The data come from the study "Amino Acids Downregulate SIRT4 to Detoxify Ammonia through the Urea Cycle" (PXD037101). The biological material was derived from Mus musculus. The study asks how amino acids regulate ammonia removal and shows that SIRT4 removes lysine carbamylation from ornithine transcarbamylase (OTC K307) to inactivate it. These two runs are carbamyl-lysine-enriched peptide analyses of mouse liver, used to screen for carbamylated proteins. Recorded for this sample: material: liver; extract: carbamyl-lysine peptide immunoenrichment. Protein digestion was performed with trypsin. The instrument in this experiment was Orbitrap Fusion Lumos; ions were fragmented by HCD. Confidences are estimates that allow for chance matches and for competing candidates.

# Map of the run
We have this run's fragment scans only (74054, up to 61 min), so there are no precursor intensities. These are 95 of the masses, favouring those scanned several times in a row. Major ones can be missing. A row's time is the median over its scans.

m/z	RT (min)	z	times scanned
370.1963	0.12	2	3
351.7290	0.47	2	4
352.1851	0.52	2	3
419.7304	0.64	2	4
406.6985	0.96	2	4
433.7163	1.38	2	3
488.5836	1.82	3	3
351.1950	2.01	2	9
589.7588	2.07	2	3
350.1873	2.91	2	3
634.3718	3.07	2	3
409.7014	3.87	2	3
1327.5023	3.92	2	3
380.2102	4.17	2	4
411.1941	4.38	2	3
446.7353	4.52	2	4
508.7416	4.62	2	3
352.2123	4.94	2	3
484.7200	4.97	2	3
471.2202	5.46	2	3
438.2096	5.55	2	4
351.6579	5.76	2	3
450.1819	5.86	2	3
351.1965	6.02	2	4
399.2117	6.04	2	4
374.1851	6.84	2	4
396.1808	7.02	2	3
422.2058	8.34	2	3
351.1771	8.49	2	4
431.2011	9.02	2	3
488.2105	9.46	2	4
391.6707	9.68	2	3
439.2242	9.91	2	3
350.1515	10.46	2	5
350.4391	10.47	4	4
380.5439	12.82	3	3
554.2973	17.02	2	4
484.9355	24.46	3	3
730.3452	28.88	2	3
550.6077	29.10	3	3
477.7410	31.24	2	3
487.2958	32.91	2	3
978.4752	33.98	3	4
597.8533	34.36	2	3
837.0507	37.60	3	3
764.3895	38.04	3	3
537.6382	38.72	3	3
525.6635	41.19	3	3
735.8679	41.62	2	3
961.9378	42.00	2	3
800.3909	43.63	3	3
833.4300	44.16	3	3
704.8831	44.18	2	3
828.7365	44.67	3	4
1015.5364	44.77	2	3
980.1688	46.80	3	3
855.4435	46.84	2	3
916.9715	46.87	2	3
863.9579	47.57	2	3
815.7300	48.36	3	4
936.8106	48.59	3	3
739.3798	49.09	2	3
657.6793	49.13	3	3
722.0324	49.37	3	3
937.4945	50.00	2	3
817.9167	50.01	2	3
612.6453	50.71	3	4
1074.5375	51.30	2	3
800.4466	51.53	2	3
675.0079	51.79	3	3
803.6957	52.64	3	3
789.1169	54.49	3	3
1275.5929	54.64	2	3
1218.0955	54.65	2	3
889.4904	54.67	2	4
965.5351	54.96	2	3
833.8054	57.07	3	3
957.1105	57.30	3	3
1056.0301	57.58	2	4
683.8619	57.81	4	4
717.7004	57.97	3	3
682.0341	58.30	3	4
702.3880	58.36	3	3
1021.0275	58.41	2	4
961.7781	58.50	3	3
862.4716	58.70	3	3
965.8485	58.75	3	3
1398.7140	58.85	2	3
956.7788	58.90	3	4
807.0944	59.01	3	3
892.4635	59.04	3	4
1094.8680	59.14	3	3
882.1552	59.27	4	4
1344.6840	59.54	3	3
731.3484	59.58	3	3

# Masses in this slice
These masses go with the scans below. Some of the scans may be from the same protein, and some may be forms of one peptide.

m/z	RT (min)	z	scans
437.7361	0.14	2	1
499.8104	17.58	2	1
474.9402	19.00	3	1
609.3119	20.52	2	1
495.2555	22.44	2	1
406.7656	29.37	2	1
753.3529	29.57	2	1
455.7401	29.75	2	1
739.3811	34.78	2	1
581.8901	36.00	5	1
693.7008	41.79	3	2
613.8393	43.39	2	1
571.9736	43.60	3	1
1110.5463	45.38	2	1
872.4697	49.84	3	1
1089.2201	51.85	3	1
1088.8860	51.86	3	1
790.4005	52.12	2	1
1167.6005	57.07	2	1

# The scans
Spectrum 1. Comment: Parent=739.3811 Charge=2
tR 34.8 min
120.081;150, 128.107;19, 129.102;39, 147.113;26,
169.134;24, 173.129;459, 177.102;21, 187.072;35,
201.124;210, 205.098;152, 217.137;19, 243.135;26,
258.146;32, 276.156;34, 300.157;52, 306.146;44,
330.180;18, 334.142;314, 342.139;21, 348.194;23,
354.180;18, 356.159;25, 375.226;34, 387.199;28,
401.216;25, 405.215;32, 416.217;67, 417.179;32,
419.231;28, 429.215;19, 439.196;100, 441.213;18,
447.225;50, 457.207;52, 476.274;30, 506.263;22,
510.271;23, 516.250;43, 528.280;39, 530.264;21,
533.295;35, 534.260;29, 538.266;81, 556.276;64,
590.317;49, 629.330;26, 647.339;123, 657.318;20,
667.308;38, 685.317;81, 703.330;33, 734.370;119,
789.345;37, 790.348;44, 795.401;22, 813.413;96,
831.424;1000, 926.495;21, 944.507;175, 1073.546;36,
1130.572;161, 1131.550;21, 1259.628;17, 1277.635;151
Peak annotations: [(147.113, "y1 +K"), (276.156, "y2 +E"), (375.226, "y3 +V"), (476.274, "y4 +T"), (533.295, "y5 +G"), (590.317, "y6 +G"), (734.370, "y8 +SG"), (416.217, "y9^2 +P"), (944.507, "y10 +L"), (1073.546, "y11 +E"), (1130.572, "y12 +G"), (1277.635, "y13 +F"), (201.124, "b2 +TV"), (348.194, "b3 +F"), (405.215, "b4 +G"), (534.260, "b5 +E"), (647.339, "b6 +L"), (831.424, "b8 +PS"), (129.102, "y1-H2O"), (258.146, "y2-H2O"), (926.495, "y10-H2O"), (528.280, "y11-H2O^2"), (1259.628, "y13-H2O"), (330.180, "b3-H2O"), (387.199, "b4-H2O"), (516.250, "b5-H2O"), (629.330, "b6-H2O"), (813.413, "b8-H2O"), (173.129, "a2"), (506.263, "a5"), (177.102, "int. FG-CO"), (187.072, "int. GE"), (205.098, "int. FG"), (243.135, "int. EL"), (300.157, "int. GEL"), (334.142, "int. FGE"), (356.159, "int. PSGGG"), (447.225, "int. FGEL"), (457.207, "int. PSGGGT"), (120.081, "imm. F")]
Candidate peptides:
* TVFGELPSGGGTVEK (confidence 0.99)
Protein: Galactose mutarotase (Galm, Q8K157)

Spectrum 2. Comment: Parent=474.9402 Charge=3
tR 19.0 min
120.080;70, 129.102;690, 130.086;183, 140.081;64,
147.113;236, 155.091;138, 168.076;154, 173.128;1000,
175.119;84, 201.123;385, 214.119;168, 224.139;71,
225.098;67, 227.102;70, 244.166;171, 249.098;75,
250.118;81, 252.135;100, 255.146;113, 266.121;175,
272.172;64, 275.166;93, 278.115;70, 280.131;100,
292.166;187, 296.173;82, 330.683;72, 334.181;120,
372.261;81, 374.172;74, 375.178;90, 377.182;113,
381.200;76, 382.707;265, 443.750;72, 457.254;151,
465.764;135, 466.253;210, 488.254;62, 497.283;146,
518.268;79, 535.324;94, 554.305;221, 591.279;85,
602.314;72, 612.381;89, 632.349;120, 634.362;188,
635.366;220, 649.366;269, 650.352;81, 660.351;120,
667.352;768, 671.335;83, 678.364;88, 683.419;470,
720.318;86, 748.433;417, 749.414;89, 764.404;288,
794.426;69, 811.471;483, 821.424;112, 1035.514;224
Peak annotations: [(147.113, "y1 +K"), (632.349, "y5"), (225.098, "b2 +SH"), (381.200, "b3 +R"), (678.364, "b6 +PVT"), (1035.514, "b9 +LED"), (518.268, "b9^2"), (129.102, "y1-H2O"), (130.086, "y1-NH3"), (660.351, "b6-H2O"), (330.683, "b6-H2O^2")]
Candidate peptides:
* SHRPVTLEDLKK (confidence 0.90)
Protein: Cytochrome P450 4V2 (Cyp4v2, Q9DBW0)

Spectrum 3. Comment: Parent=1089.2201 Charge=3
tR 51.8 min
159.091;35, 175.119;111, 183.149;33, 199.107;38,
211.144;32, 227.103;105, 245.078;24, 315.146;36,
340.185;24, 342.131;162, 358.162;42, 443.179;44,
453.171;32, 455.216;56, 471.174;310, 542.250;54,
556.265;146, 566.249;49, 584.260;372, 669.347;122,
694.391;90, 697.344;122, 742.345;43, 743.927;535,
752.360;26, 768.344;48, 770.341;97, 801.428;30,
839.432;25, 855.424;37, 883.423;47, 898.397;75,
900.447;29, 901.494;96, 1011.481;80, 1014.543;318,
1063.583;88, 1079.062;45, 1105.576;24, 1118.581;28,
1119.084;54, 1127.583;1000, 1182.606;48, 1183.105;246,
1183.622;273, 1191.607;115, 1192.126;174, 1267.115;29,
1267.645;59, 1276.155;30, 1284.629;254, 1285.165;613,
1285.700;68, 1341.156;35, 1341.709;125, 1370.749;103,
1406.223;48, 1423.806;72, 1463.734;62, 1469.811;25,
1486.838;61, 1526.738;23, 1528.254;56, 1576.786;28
Peak annotations: [(175.119, "y1 +R"), (1063.583, "y9"), (694.391, "y12^2 +PAR"), (1486.838, "y13 +V"), (743.927, "y13^2"), (801.428, "y14^2 +D"), (901.494, "y16^2 +SL"), (1014.543, "y18^2 +PE"), (1079.062, "y19^2 +E"), (1127.583, "y20^2 +P"), (1192.126, "y21^2 +Q(deam)"), (1285.165, "y22^2 +W"), (1341.709, "y23^2 +I"), (1406.223, "y24^2 +E"), (1463.734, "y25^2 +D"), (1528.254, "y26^2 +E"), (1576.786, "y27^2 +P"), (211.144, "b2 +IP"), (340.185, "b3 +E"), (455.216, "b4 +D"), (584.260, "b5 +E"), (697.344, "b6 +I"), (883.423, "b7 +W"), (1370.749, "y12-NH3"), (1469.811, "y13-NH3"), (1118.581, "y20-H2O^2"), (1119.084, "y20-NH3^2"), (1183.105, "y21-H2O^2"), (1276.155, "y22-H2O^2"), (566.249, "b5-H2O"), (183.149, "a2"), (556.265, "a5"), (669.347, "a6"), (855.424, "a7"), (199.107, "int. PE-CO"), (227.103, "int. PE"), (245.078, "int. ED"), (342.131, "int. PED"), (358.162, "int. DEI"), (443.179, "int. EPES"), (471.174, "int. PEDE"), (542.250, "int. PESLD"), (770.341, "int. PEDEIW"), (159.091, "imm. W")]
Candidate peptides:
* IPEDEIWQ(deam)PEPESLDVPARPITSTFLER (confidence 0.90)
Protein: Amine oxidase [flavin-containing] B (Maob, Q8BW75)

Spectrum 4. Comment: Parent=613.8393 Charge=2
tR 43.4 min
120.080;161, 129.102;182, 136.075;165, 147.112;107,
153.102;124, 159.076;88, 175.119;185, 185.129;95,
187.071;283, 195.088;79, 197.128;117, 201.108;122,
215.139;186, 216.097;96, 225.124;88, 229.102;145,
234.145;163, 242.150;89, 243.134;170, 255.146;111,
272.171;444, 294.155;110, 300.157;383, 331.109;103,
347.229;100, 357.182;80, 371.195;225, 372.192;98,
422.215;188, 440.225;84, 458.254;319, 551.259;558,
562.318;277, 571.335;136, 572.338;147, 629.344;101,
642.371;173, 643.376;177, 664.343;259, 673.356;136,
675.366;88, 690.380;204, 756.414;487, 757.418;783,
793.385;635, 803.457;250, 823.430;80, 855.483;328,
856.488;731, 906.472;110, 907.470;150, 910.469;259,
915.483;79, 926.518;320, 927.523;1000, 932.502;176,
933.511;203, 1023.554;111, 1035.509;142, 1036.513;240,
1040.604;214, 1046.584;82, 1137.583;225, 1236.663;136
Peak annotations: [(175.119, "y1 +R"), (272.171, "y2 +P"), (458.254, "y3 +W"), (571.335, "y4 +L"), (642.371, "y5 +A"), (756.414, "y6 +N"), (855.483, "y7 +V"), (926.518, "y8 +A"), (187.071, "b2 +GE"), (300.157, "b3 +I"), (371.195, "b4 +A"), (255.146, "y2-NH3"), (159.076, "a2"), (572.338, "y4 13C"), (643.376, "y5 13C"), (757.418, "y6 13C"), (856.488, "y7 13C"), (927.523, "y8 13C")]
Candidate peptides:
* GEIAVNALWPR at M+1 (confidence 0.90)
Protein: Hydroxysteroid dehydrogenase-like protein 2 (Hsdl2, Q2TPA8)

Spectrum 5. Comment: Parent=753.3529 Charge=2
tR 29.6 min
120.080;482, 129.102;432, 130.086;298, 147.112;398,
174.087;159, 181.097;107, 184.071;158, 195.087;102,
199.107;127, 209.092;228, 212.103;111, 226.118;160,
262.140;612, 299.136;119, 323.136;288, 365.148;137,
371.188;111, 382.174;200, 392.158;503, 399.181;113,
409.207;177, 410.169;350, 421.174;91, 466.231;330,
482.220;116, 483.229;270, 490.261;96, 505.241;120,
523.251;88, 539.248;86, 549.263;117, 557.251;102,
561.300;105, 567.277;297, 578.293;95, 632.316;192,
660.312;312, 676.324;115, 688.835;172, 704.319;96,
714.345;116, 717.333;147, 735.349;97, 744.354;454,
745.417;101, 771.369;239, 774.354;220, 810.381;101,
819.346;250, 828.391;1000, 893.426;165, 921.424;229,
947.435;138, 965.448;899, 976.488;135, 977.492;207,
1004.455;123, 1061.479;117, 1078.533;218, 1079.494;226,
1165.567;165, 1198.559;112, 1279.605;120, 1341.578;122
Peak annotations: [(147.112, "y1 +K"), (262.140, "y2 +D"), (409.207, "y3 +F"), (466.231, "y4 +G"), (567.277, "y5 +T"), (714.345, "y6 +F"), (771.369, "y7 +G"), (828.391, "y8 +G"), (965.448, "y9 +H"), (483.229, "y9^2"), (1078.533, "y10 +L"), (1165.567, "y11 +S"), (1279.605, "y12 +N"), (688.835, "y13^2 +P"), (735.349, "b7"), (129.102, "y1-H2O"), (130.086, "y1-NH3"), (810.381, "y8-H2O"), (947.435, "y9-H2O"), (209.092, "b2-H2O"), (323.136, "b3-H2O"), (410.169, "b4-H2O"), (523.251, "b5-H2O"), (660.312, "b6-H2O"), (717.333, "b7-H2O"), (774.354, "b8-H2O"), (921.424, "b9-H2O"), (1079.494, "b11-H2O"), (1341.578, "b13-H2O"), (199.107, "a2"), (744.354, "parent-H2O^2"), (195.087, "int. HG"), (212.103, "int. PN"), (299.136, "int. PNS"), (399.181, "int. HGGF"), (421.174, "int. TGFD"), (120.080, "imm. F")]
Candidate peptides:
* EPNSLHGGFTGFDK (confidence 0.99)
Protein: Galactose mutarotase (Galm, Q8K157)

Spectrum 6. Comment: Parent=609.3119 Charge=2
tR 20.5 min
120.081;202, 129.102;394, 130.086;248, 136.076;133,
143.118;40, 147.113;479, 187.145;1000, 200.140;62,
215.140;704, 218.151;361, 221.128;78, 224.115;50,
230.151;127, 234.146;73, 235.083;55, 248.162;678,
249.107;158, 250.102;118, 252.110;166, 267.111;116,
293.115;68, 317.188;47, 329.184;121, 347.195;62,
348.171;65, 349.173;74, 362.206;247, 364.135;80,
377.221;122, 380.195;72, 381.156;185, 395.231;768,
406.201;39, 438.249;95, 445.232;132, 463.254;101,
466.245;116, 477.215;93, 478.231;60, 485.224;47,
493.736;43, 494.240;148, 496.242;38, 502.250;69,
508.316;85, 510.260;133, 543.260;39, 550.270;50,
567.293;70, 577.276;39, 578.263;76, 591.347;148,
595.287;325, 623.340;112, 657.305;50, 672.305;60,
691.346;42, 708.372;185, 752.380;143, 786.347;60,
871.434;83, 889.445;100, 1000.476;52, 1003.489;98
Peak annotations: [(147.113, "y1 +K"), (218.151, "y2 +A"), (347.195, "y3 +E"), (510.260, "y4 +Y"), (623.340, "y5 +I"), (752.380, "y6 +E"), (889.445, "y7 +H"), (445.232, "y7^2"), (1003.489, "y8 +N"), (502.250, "y8^2"), (215.140, "b2 +TL"), (329.184, "b3 +N"), (466.245, "b4 +H"), (595.287, "b5 +E"), (708.372, "b6 +I"), (871.434, "b7 +Y"), (1000.476, "b8 +E"), (129.102, "y1-H2O"), (130.086, "y1-NH3"), (200.140, "y2-H2O"), (493.736, "y8-NH3^2"), (550.270, "y9-NH3^2"), (577.276, "b5-H2O"), (578.263, "b5-NH3"), (691.346, "b6-NH3"), (187.145, "a2"), (438.249, "a4"), (567.293, "a5"), (224.115, "int. NH-CO"), (252.110, "int. NH"), (267.111, "int. HE"), (293.115, "int. YE"), (380.195, "int. HEI"), (381.156, "int. NHE"), (406.201, "int. EIY"), (494.240, "int. LNHE"), (543.260, "int. HEIY"), (136.076, "imm. Y")]
Candidate peptides:
* TLNHEIYEAK (confidence 0.99)
Protein: Amine oxidase [flavin-containing] B (Maob, Q8BW75)

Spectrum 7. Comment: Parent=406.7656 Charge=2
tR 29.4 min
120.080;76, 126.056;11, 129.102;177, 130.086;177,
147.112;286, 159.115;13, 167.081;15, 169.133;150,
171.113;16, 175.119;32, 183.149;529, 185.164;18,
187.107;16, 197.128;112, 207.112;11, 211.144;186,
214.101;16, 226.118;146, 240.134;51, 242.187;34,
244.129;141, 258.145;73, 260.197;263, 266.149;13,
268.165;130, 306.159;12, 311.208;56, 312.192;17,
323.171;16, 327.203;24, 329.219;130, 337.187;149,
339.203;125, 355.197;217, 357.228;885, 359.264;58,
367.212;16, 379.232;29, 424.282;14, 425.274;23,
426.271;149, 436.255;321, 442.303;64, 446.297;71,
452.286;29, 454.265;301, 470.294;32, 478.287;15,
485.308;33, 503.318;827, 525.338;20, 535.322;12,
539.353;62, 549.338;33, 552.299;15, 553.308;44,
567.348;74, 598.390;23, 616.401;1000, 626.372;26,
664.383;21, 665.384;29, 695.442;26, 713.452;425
Peak annotations: [(147.112, "y1 +K"), (260.197, "y2 +I"), (359.264, "y3 +V"), (446.297, "y4 +S"), (503.318, "y5 +G"), (616.401, "y6 +L"), (713.452, "y7 +P"), (357.228, "y7^2"), (197.128, "b2 +VP"), (454.265, "b5 +LGS"), (129.102, "y1-H2O"), (130.086, "y1-NH3"), (242.187, "y2-H2O"), (485.308, "y5-H2O"), (598.390, "y6-H2O"), (695.442, "y7-H2O"), (436.255, "b5-H2O"), (535.322, "b6-H2O"), (169.133, "a2"), (426.271, "a5"), (171.113, "int. LG"), (183.149, "int. PL-CO"), (187.107, "int. SV"), (211.144, "int. PL"), (226.118, "int. GSV-H2O"), (240.134, "int. LGS-H2O"), (244.129, "int. GSV"), (258.145, "int. LGS"), (268.165, "int. PLG"), (355.197, "int. PLGS"), (567.348, "int. PLGSVI")]
Candidate peptides:
* VPLGSVIK (confidence 0.99)
Protein: Amine oxidase [flavin-containing] B (Maob, Q8BW75)

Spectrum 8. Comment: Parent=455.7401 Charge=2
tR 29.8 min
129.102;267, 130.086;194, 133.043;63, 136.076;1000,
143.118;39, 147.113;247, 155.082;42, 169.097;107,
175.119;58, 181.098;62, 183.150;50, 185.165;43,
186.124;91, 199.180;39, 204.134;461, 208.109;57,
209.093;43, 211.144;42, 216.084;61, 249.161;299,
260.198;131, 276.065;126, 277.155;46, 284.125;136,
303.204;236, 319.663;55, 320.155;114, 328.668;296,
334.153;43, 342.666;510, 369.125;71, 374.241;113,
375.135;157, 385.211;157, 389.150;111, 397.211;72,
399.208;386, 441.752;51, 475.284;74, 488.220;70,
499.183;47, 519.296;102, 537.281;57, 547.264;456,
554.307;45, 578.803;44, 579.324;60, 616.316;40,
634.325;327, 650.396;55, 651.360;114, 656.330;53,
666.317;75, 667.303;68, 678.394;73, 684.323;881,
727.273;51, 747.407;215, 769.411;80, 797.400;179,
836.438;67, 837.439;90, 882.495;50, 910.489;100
Peak annotations: [(147.113, "y1 +K"), (260.198, "y2 +I"), (519.296, "y4 +C(cam)V"), (634.325, "y5 +D"), (747.407, "y6 +L"), (277.155, "b2 +YL"), (129.102, "y1-H2O"), (130.086, "y1-NH3"), (616.316, "y5-H2O"), (249.161, "a2"), (375.135, "int. DC(cam)V"), (389.150, "int. LDC(cam)"), (488.220, "int. LDC(cam)V"), (133.043, "imm. C(cam)"), (136.076, "imm. Y")]
Candidate peptides:
* YLDC(cam)VIK (confidence 0.90)
Protein: Cytochrome P450 4V2 (Cyp4v2, Q9DBW0) (or a close relative)

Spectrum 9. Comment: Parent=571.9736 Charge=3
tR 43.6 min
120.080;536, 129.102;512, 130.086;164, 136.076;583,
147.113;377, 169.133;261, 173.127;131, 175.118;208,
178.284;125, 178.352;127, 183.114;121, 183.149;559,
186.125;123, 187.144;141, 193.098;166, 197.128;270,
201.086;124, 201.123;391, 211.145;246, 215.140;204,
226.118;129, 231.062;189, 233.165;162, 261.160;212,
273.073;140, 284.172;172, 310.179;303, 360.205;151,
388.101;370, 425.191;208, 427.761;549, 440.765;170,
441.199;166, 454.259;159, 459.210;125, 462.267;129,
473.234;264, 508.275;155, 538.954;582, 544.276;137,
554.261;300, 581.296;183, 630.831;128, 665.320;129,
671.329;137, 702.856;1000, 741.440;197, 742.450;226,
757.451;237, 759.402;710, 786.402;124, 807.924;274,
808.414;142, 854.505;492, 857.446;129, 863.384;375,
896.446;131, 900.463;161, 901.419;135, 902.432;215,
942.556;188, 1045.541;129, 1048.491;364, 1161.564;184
Against scan 7, the neutral mass is about 901.38 Da heavier. Shared peaks include that scan's b2, b5 and y1. Shifted by that mass, divided by the ion's charge: that scan's y2 to 1161.564 (y8 here), y7^2 to 807.924 (y13^2 here).
Peak annotations: [(147.113, "y1 +K"), (310.179, "y2 +Y"), (473.234, "y3 +Y"), (863.384, "y6 +C(cam)MV"), (1048.491, "y7 +K(cam)"), (1161.564, "y8 +I"), (581.296, "y8^2"), (630.831, "y9^2 +V"), (702.856, "y11^2 +GS"), (759.402, "y12^2 +L"), (807.924, "y13^2 +P"), (538.954, "y13^3"), (197.128, "b2 +VP"), (454.259, "b5 +LGS"), (129.102, "y1-H2O"), (130.086, "y1-NH3"), (169.133, "a2"), (136.076, "imm. Y")]
Candidate peptides:
* VPLGSVIK(cam)C(cam)MVYYK (confidence 0.90)
Protein: Amine oxidase [flavin-containing] B (Maob, Q8BW75)

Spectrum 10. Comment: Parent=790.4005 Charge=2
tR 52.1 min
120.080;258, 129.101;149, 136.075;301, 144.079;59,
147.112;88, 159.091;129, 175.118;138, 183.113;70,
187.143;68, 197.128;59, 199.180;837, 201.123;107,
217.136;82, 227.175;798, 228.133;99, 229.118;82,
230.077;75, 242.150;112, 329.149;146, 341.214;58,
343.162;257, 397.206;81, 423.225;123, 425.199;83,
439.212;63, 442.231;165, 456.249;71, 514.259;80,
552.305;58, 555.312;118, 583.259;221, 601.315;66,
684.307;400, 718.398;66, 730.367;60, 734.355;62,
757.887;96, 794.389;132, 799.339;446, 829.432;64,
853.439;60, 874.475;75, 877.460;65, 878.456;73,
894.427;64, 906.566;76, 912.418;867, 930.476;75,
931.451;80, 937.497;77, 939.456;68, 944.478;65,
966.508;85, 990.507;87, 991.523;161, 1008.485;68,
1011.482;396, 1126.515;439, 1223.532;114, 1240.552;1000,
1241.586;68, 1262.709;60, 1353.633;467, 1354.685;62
Peak annotations: [(147.112, "y1 +K"), (423.225, "y3 +FE"), (583.259, "y4 +C(cam)"), (684.307, "y5 +T"), (799.339, "y6 +D"), (912.418, "y7 +L"), (1011.482, "y8 +V"), (1126.515, "y9 +D"), (1240.552, "y10 +N"), (1353.633, "y11 +I"), (227.175, "b2 +LL"), (129.101, "y1-H2O"), (1223.532, "y10-NH3"), (552.305, "b5-NH3"), (199.180, "a2"), (201.123, "int. LD-CO"), (228.133, "int. IN"), (229.118, "int. LD"), (230.077, "int. ND"), (329.149, "int. NDV"), (343.162, "int. IND"), (442.231, "int. INDV"), (456.249, "int. LIND"), (120.080, "imm. F")]
Candidate peptides:
* LLINDVLDTC(cam)FEK (confidence 0.90)
Protein: Interferon-induced helicase C domain-containing protein 1 (Ifih1, Q8R5F7)

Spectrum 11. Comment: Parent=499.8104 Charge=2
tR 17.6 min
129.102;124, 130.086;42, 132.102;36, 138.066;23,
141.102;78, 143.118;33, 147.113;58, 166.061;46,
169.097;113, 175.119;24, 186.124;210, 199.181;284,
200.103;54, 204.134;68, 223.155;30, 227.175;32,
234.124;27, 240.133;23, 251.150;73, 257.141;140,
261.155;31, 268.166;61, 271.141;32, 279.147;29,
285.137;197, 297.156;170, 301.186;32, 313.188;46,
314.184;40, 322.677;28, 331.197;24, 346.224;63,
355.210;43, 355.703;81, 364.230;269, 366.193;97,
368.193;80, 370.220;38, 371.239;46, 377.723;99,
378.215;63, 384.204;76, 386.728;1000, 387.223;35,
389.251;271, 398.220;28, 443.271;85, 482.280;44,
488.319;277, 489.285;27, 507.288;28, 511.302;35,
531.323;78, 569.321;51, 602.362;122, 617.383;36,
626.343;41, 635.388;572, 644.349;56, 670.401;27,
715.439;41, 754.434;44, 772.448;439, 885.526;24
Peak annotations: [(147.113, "y1 +K"), (204.134, "y2 +G"), (389.251, "y3 +K(cam)"), (488.319, "y4 +V"), (635.388, "y5 +F"), (772.448, "y6 +H"), (386.728, "y6^2"), (885.526, "y7 +I"), (443.271, "y7^2"), (227.175, "b2 +LI"), (364.230, "b3 +H"), (511.302, "b4 +F"), (129.102, "y1-H2O"), (130.086, "y1-NH3"), (186.124, "y2-H2O"), (371.239, "y3-H2O"), (378.215, "y6-NH3^2"), (346.224, "b3-H2O"), (199.181, "a2"), (223.155, "int. IH-CO"), (251.150, "int. IH"), (257.141, "int. HF-CO"), (285.137, "int. HF"), (384.204, "int. HFV"), (398.220, "int. IHF"), (489.285, "int. FVK(cam)G"), (569.321, "int. HFVK(cam)")]
Candidate peptides:
* LIHFVK(cam)GK (confidence 0.75)
Protein: Amine oxidase [flavin-containing] B (Maob, Q8BW75), if the peptide is right

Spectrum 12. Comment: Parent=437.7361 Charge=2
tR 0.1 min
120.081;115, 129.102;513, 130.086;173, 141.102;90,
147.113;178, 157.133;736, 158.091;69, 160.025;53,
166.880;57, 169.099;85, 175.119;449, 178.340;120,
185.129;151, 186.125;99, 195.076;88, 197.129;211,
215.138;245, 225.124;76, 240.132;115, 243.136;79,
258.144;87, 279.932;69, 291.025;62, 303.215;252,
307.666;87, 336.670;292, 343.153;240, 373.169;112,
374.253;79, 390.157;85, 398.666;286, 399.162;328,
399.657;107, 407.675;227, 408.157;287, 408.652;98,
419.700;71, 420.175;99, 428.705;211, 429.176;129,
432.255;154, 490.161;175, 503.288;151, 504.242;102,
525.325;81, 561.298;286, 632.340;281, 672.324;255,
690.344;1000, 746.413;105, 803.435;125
Peak annotations: [(175.119, "y1 +R"), (303.215, "y2 +K"), (432.255, "y3 +E"), (561.298, "y4 +E"), (690.344, "y5 +E"), (803.435, "y6 +L"), (185.129, "b2 +AL"), (158.091, "y1-NH3"), (672.324, "y5-H2O"), (336.670, "y5-H2O^2"), (157.133, "a2")]
Candidate peptides:
* ALEEEKR (confidence 0.55)
* ELAEEKR (confidence 0.40)
The evidence is split between these peptides.
Protein: Pleckstrin homology-like domain family B member 2 (Phldb2, Q8K1N2) (or a close relative), if the peptide is right

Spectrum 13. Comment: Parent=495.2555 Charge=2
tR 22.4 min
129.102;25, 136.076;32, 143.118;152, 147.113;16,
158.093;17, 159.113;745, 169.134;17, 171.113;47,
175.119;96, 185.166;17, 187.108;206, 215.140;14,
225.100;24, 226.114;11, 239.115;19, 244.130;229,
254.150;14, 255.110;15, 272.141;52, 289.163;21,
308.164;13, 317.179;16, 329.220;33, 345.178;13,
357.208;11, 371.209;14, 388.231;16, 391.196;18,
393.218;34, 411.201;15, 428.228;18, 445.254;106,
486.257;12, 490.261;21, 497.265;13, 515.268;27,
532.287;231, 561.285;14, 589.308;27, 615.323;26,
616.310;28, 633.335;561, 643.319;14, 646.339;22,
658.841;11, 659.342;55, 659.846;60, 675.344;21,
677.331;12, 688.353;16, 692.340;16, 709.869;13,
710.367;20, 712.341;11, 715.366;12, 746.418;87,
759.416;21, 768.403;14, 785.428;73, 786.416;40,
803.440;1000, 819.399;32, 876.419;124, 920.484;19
Peak annotations: [(175.119, "y1 +R"), (391.196, "y3 +SE"), (490.261, "y4 +V"), (675.344, "y6 +GQ"), (819.399, "y8 +GS"), (876.419, "y9 +G"), (171.113, "b2 +IG"), (158.093, "y1-NH3"), (143.118, "a2")]
Candidate peptides:
* IGGSGQVSER (confidence 0.85)
Protein: Amine oxidase [flavin-containing] B (Maob, Q8BW75)

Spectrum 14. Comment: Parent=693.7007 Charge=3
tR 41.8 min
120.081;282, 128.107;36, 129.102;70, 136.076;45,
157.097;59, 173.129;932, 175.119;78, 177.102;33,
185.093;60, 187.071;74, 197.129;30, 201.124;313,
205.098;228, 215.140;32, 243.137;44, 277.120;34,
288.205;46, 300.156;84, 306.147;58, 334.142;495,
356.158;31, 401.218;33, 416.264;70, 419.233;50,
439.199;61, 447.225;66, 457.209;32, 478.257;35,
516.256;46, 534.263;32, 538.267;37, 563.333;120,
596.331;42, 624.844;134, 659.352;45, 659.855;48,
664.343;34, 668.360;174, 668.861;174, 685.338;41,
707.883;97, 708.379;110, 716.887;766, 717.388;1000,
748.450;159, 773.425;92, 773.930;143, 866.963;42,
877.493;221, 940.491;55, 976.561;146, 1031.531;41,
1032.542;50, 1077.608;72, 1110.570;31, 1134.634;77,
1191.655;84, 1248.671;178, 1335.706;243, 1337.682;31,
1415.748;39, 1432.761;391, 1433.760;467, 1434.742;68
Compared with scan 1, the neutral mass is about 601.33 Da heavier. Recurring here: that scan's b2 and b5. Shifted by that mass: that scan's y1 to 748.450 (y5 here), y2 to 877.493 (y6 here), y3 to 976.561 (y7 here), y4 to 1077.608 (y8 here), y5 to 1134.634 (y9 here).
Peak annotations: [(175.119, "y1 +R"), (288.205, "y2 +L"), (416.264, "y3 +Q"), (563.333, "y4 +F"), (748.450, "y5 +K(cam)"), (877.493, "y6 +E"), (976.561, "y7 +V"), (1077.608, "y8 +T"), (1134.634, "y9 +G"), (1191.655, "y10 +G"), (596.331, "y10^2"), (1248.671, "y11 +G"), (624.844, "y11^2"), (1335.706, "y12 +S"), (668.360, "y12^2"), (1432.761, "y13 +P"), (716.887, "y13^2"), (773.425, "y14^2 +L"), (201.124, "b2 +TV"), (534.263, "b5 +FGE"), (659.352, "y12-H2O^2"), (1415.748, "y13-NH3"), (707.883, "y13-H2O^2"), (708.379, "y13-NH3^2"), (173.129, "a2"), (157.097, "int. PS-CO"), (177.102, "int. FG-CO"), (185.093, "int. PS"), (187.071, "int. GE"), (205.098, "int. FG"), (215.140, "int. EL-CO"), (243.137, "int. EL"), (300.156, "int. GEL"), (334.142, "int. FGE"), (356.158, "int. PSGGG"), (447.225, "int. FGEL"), (457.209, "int. PSGGGT"), (120.081, "imm. F"), (659.855, "y12-H2O^2 13C"), (668.861, "y12^2 13C"), (717.388, "y13^2 13C"), (773.930, "y14^2 13C"), (1433.760, "y13 13C")]
Candidate peptides:
* TVFGELPSGGGTVEK(cam)FQLR (confidence 0.90)
Protein: Galactose mutarotase (Galm, Q8K157)

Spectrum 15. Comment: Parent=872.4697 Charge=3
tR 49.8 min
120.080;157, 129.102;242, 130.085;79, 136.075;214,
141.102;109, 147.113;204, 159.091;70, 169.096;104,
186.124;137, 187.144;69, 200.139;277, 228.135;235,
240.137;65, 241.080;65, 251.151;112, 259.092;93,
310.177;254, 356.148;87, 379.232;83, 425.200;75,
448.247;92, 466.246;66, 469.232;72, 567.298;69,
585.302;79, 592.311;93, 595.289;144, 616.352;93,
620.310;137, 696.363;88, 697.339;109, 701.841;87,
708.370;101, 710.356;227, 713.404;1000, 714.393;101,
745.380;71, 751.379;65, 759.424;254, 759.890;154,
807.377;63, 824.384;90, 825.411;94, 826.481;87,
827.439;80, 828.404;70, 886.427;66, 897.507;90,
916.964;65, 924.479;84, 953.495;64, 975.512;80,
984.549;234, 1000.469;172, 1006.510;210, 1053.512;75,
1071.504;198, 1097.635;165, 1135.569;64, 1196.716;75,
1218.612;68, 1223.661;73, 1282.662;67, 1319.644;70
Relative to scan 6, the neutral mass is about 1397.78 Da heavier. The peaks in common include scan 6's b4, b5, b6, b8 and y1.
Peak annotations: [(147.113, "y1 +K"), (616.352, "y6"), (713.404, "y7 +P"), (826.481, "y8 +I"), (897.507, "y9 +A"), (984.549, "y10 +S"), (1097.635, "y11 +I"), (1196.716, "y12 +V"), (466.246, "b4"), (595.289, "b5 +E"), (708.370, "b6 +I"), (1000.469, "b8 +YE"), (1071.504, "b9 +A"), (710.356, "b11^2 +K(cam)Y"), (759.890, "b12^2 +V"), (129.102, "y1-H2O"), (130.085, "y1-NH3"), (696.363, "y7-NH3"), (1053.512, "b9-H2O"), (620.310, "b10-NH3^2"), (701.841, "b11-NH3^2"), (751.379, "b12-NH3^2"), (187.144, "a2"), (141.102, "int. PA-CO"), (169.096, "int. PA"), (200.139, "int. LN-CO"), (228.135, "int. LN"), (567.298, "int. PPALGM"), (136.075, "imm. Y")]
Candidate peptides:
* TLNHEIYEAK(cam)YVISAIPPALGMK (confidence 0.75)
Protein: Amine oxidase [flavin-containing] B (Maob, Q8BW75), if the peptide is right

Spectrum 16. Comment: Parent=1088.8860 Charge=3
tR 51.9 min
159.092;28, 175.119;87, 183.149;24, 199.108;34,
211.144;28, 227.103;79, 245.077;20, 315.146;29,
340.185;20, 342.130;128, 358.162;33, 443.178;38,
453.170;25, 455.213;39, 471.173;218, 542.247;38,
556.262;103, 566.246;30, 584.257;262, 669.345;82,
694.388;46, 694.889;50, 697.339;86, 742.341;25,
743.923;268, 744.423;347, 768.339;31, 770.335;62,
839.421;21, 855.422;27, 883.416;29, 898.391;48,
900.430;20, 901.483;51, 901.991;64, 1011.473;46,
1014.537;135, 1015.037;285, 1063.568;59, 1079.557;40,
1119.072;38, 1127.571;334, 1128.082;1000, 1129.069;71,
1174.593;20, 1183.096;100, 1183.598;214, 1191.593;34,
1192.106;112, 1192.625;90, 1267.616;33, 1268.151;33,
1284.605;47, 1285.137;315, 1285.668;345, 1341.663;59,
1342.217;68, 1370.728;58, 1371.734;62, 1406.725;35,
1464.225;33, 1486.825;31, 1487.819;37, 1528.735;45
Relative to scan 3, the neutral mass is about 1.00 Da lighter. Recurring here: scan 3's y1, y9, y12^2, y13, y13^2, y16^2, y18^2 and y20^2.
Peak annotations: [(175.119, "y1 +R"), (1063.568, "y9"), (694.388, "y12^2 +PAR"), (1486.825, "y13 +V"), (743.923, "y13^2"), (901.483, "y16^2 +SLD"), (1014.537, "y18^2 +PE"), (1127.571, "y20^2 +PE"), (211.144, "b2 +IP"), (340.185, "b3 +E"), (455.213, "b4 +D"), (584.257, "b5 +E"), (697.339, "b6 +I"), (883.416, "b7 +W"), (1011.473, "b8 +Q"), (1370.728, "y12-NH3"), (1119.072, "y20-NH3^2"), (1183.096, "y21-NH3^2"), (566.246, "b5-H2O"), (183.149, "a2"), (556.262, "a5"), (669.345, "a6"), (855.422, "a7"), (342.130, "int. PED"), (358.162, "int. DEI"), (443.178, "int. EPES"), (471.173, "int. PEDE"), (542.247, "int. PESLD"), (770.335, "int. PEDEIW"), (159.092, "imm. W"), (694.889, "y12^2 13C"), (744.423, "y13^2 13C"), (901.991, "y16^2 13C"), (1015.037, "y18^2 13C"), (1183.598, "y21-NH3^2 13C"), (1371.734, "y12-NH3 13C"), (1487.819, "y13 13C")]
Candidate peptides:
* IPEDEIWQPEPESLDVPARPITSTFLER (confidence 0.90)
Protein: Amine oxidase [flavin-containing] B (Maob, Q8BW75)

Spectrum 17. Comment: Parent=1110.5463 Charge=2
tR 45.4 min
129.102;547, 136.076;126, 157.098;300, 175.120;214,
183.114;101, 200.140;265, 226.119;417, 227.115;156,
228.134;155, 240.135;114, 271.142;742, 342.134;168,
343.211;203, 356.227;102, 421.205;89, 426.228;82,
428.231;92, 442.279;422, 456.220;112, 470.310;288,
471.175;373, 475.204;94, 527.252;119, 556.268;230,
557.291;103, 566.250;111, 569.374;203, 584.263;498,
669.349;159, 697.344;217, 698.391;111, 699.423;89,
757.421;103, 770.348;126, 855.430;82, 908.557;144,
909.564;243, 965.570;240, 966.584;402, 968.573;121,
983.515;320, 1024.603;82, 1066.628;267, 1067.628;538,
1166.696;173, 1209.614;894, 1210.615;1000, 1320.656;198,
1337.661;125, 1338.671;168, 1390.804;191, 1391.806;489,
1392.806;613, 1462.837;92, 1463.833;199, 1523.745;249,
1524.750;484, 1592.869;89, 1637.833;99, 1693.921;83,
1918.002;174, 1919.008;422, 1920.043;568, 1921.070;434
Compared with scan 16, the neutral mass is about 1044.56 Da lighter. Recurring here: that scan's b5, b6 and y1.
Peak annotations: [(175.120, "y1 +R"), (343.211, "y3 +PA"), (442.279, "y4 +V"), (757.421, "y7 +SLD"), (983.515, "y9 +PE"), (1209.614, "y11 +PE"), (1337.661, "y12 +Q"), (669.349, "y12^2"), (1523.745, "y13 +W"), (584.263, "b5"), (697.344, "b6 +I"), (1320.656, "y12-NH3"), (566.250, "b5-H2O"), (342.134, "int. PED"), (428.231, "int. IWQ"), (471.175, "int. PEDE"), (1210.615, "y11 13C"), (1338.671, "y12 13C")]
Candidate peptides:
* IPEDEIWQPEPESLDVPAR (confidence 0.99)
Protein: Amine oxidase [flavin-containing] B (Maob, Q8BW75)

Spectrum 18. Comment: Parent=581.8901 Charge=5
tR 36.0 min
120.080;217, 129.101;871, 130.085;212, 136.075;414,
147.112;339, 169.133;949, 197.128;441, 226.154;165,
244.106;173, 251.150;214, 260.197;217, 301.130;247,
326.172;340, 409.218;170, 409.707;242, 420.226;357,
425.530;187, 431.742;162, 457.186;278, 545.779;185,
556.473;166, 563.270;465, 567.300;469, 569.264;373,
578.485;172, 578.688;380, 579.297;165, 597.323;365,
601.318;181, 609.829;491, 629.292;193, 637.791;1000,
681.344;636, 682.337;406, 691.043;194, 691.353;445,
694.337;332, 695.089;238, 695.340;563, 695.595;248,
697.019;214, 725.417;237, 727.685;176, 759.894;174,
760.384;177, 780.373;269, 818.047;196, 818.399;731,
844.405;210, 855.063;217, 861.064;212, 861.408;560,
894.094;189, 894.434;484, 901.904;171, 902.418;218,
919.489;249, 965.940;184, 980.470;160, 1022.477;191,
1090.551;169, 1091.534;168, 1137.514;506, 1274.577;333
Peak annotations: [(147.112, "y1 +K"), (260.197, "y2 +L"), (420.226, "y3 +C(cam)"), (567.300, "y4 +F"), (681.344, "y5 +N"), (818.399, "y6 +H"), (409.707, "y6^2"), (1137.514, "y9 +GFD"), (569.264, "y9^2"), (1274.577, "y10 +H"), (637.791, "y10^2"), (425.530, "y10^3"), (694.337, "y11^2 +I"), (844.405, "y13^2 +YH"), (563.270, "y13^3"), (901.904, "y14^2 +D"), (965.940, "y15^2 +Q"), (1022.477, "y16^2 +L"), (727.685, "y17^3 +H"), (818.047, "y20^3 +LGT"), (861.064, "y21^3 +E"), (894.094, "y22^3 +V"), (226.154, "b2 +KP"), (725.417, "b7"), (431.742, "b8^2 +H"), (609.829, "b11^2 +LQD"), (691.353, "b12^2 +Y"), (759.894, "b13^2 +H"), (780.373, "b20^3"), (129.101, "y1-H2O"), (130.085, "y1-NH3"), (601.318, "b11-NH3^2"), (578.485, "parent-NH3^5"), (169.133, "int. PV-CO"), (197.128, "int. PV"), (251.150, "int. HL"), (301.130, "int. YH"), (326.172, "int. PVE"), (409.218, "int. LGTH"), (457.186, "int. HGFD"), (597.323, "int. PVELGT"), (120.080, "imm. F"), (136.075, "imm. Y"), (578.688, "parent-NH3^5 13C"), (894.434, "y22^3 13C")]
Candidate peptides:
* KPVELGTHLQDYHIHGFDHNFC(cam)LK (confidence 0.99)
Protein: Galactose mutarotase (Galm, Q8K157)

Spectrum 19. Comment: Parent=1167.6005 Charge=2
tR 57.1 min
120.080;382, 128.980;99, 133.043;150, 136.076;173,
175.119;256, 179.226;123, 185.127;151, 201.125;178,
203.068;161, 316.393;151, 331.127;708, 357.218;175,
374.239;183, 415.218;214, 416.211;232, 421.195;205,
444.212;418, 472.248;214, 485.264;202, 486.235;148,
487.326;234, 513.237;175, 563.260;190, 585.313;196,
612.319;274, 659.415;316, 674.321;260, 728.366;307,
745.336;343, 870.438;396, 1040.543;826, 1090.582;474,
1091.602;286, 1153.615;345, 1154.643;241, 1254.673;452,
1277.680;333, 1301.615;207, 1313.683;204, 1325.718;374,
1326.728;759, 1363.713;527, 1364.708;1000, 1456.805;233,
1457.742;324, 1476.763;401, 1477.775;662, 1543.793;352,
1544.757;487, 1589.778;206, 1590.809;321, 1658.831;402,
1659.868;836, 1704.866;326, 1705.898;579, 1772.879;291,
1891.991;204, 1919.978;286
Peak annotations: [(374.239, "y3 +QVK"), (487.326, "y4 +L"), (659.415, "y6 +TA"), (1090.582, "y10"), (1363.713, "y12 +SW"), (1476.763, "y13 +I"), (1704.866, "y15 +DI"), (203.068, "b2 +SD"), (331.127, "b3 +Q"), (444.212, "b4 +L"), (745.336, "b7 +SVD"), (1301.615, "b12"), (357.218, "y3-NH3"), (513.237, "b5-H2O"), (1040.543, "b10-H2O"), (415.218, "int. LSVD"), (133.043, "imm. C(cam)"), (1477.775, "y13 13C")]
Candidate peptides:
* SDQLSVDIISWGC(cam)TITALQVK (confidence 0.99)
Protein: Galactose mutarotase (Galm, Q8K157)

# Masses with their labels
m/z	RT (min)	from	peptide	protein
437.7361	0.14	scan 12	ALEEEKR (uncertain)	Phldb2 (or a close relative), if the peptide is right
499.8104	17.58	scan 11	LIHFVK(cam)GK (uncertain)	Maob, if the peptide is right
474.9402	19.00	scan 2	SHRPVTLEDLKK	Cyp4v2
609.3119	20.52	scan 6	TLNHEIYEAK	Maob
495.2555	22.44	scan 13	IGGSGQVSER	Maob
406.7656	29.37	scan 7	VPLGSVIK	Maob
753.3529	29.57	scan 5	EPNSLHGGFTGFDK	Galm
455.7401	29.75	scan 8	YLDC(cam)VIK	Cyp4v2 (or a close relative)
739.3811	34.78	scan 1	TVFGELPSGGGTVEK	Galm
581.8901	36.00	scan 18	KPVELGTHLQDYHIHGFDHNFC(cam)LK	Galm
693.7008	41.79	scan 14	TVFGELPSGGGTVEK(cam)FQLR	Galm
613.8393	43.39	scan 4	GEIAVNALWPR at M+1	Hsdl2
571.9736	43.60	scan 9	VPLGSVIK(cam)C(cam)MVYYK	Maob
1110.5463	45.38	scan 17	IPEDEIWQPEPESLDVPAR	Maob
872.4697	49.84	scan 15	TLNHEIYEAK(cam)YVISAIPPALGMK (uncertain)	Maob, if the peptide is right
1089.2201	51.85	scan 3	IPEDEIWQ(deam)PEPESLDVPARPITSTFLER	Maob
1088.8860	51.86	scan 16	IPEDEIWQPEPESLDVPARPITSTFLER	Maob
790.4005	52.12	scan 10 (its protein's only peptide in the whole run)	LLINDVLDTC(cam)FEK	Ifih1 (rests on one peptide)
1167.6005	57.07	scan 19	SDQLSVDIISWGC(cam)TITALQVK	Galm

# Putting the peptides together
- Scans 1, 5, 14, 18 and 19: 5 peptides of Galactose mutarotase (Galm, Q8K157). These scans cover residues 7-46, 102-115 and 226-249 of its 342 residues.
- Scans 2 and 8: 2 peptides of Cytochrome P450 4V2 (Cyp4v2, Q9DBW0). These scans cover residues 366-377 and 380-386 of its 525 residues. 1 of the peptides could also come from a close relative.
- Scans 3, 6, 7, 9, 13, 16 and 17: 6 peptides of Amine oxidase [flavin-containing] B (Maob, Q8BW75). These scans cover residues 211-220, 249-258, 289-302 and 457-484 of its 520 residues. Scans 11 and 15 may belong here too.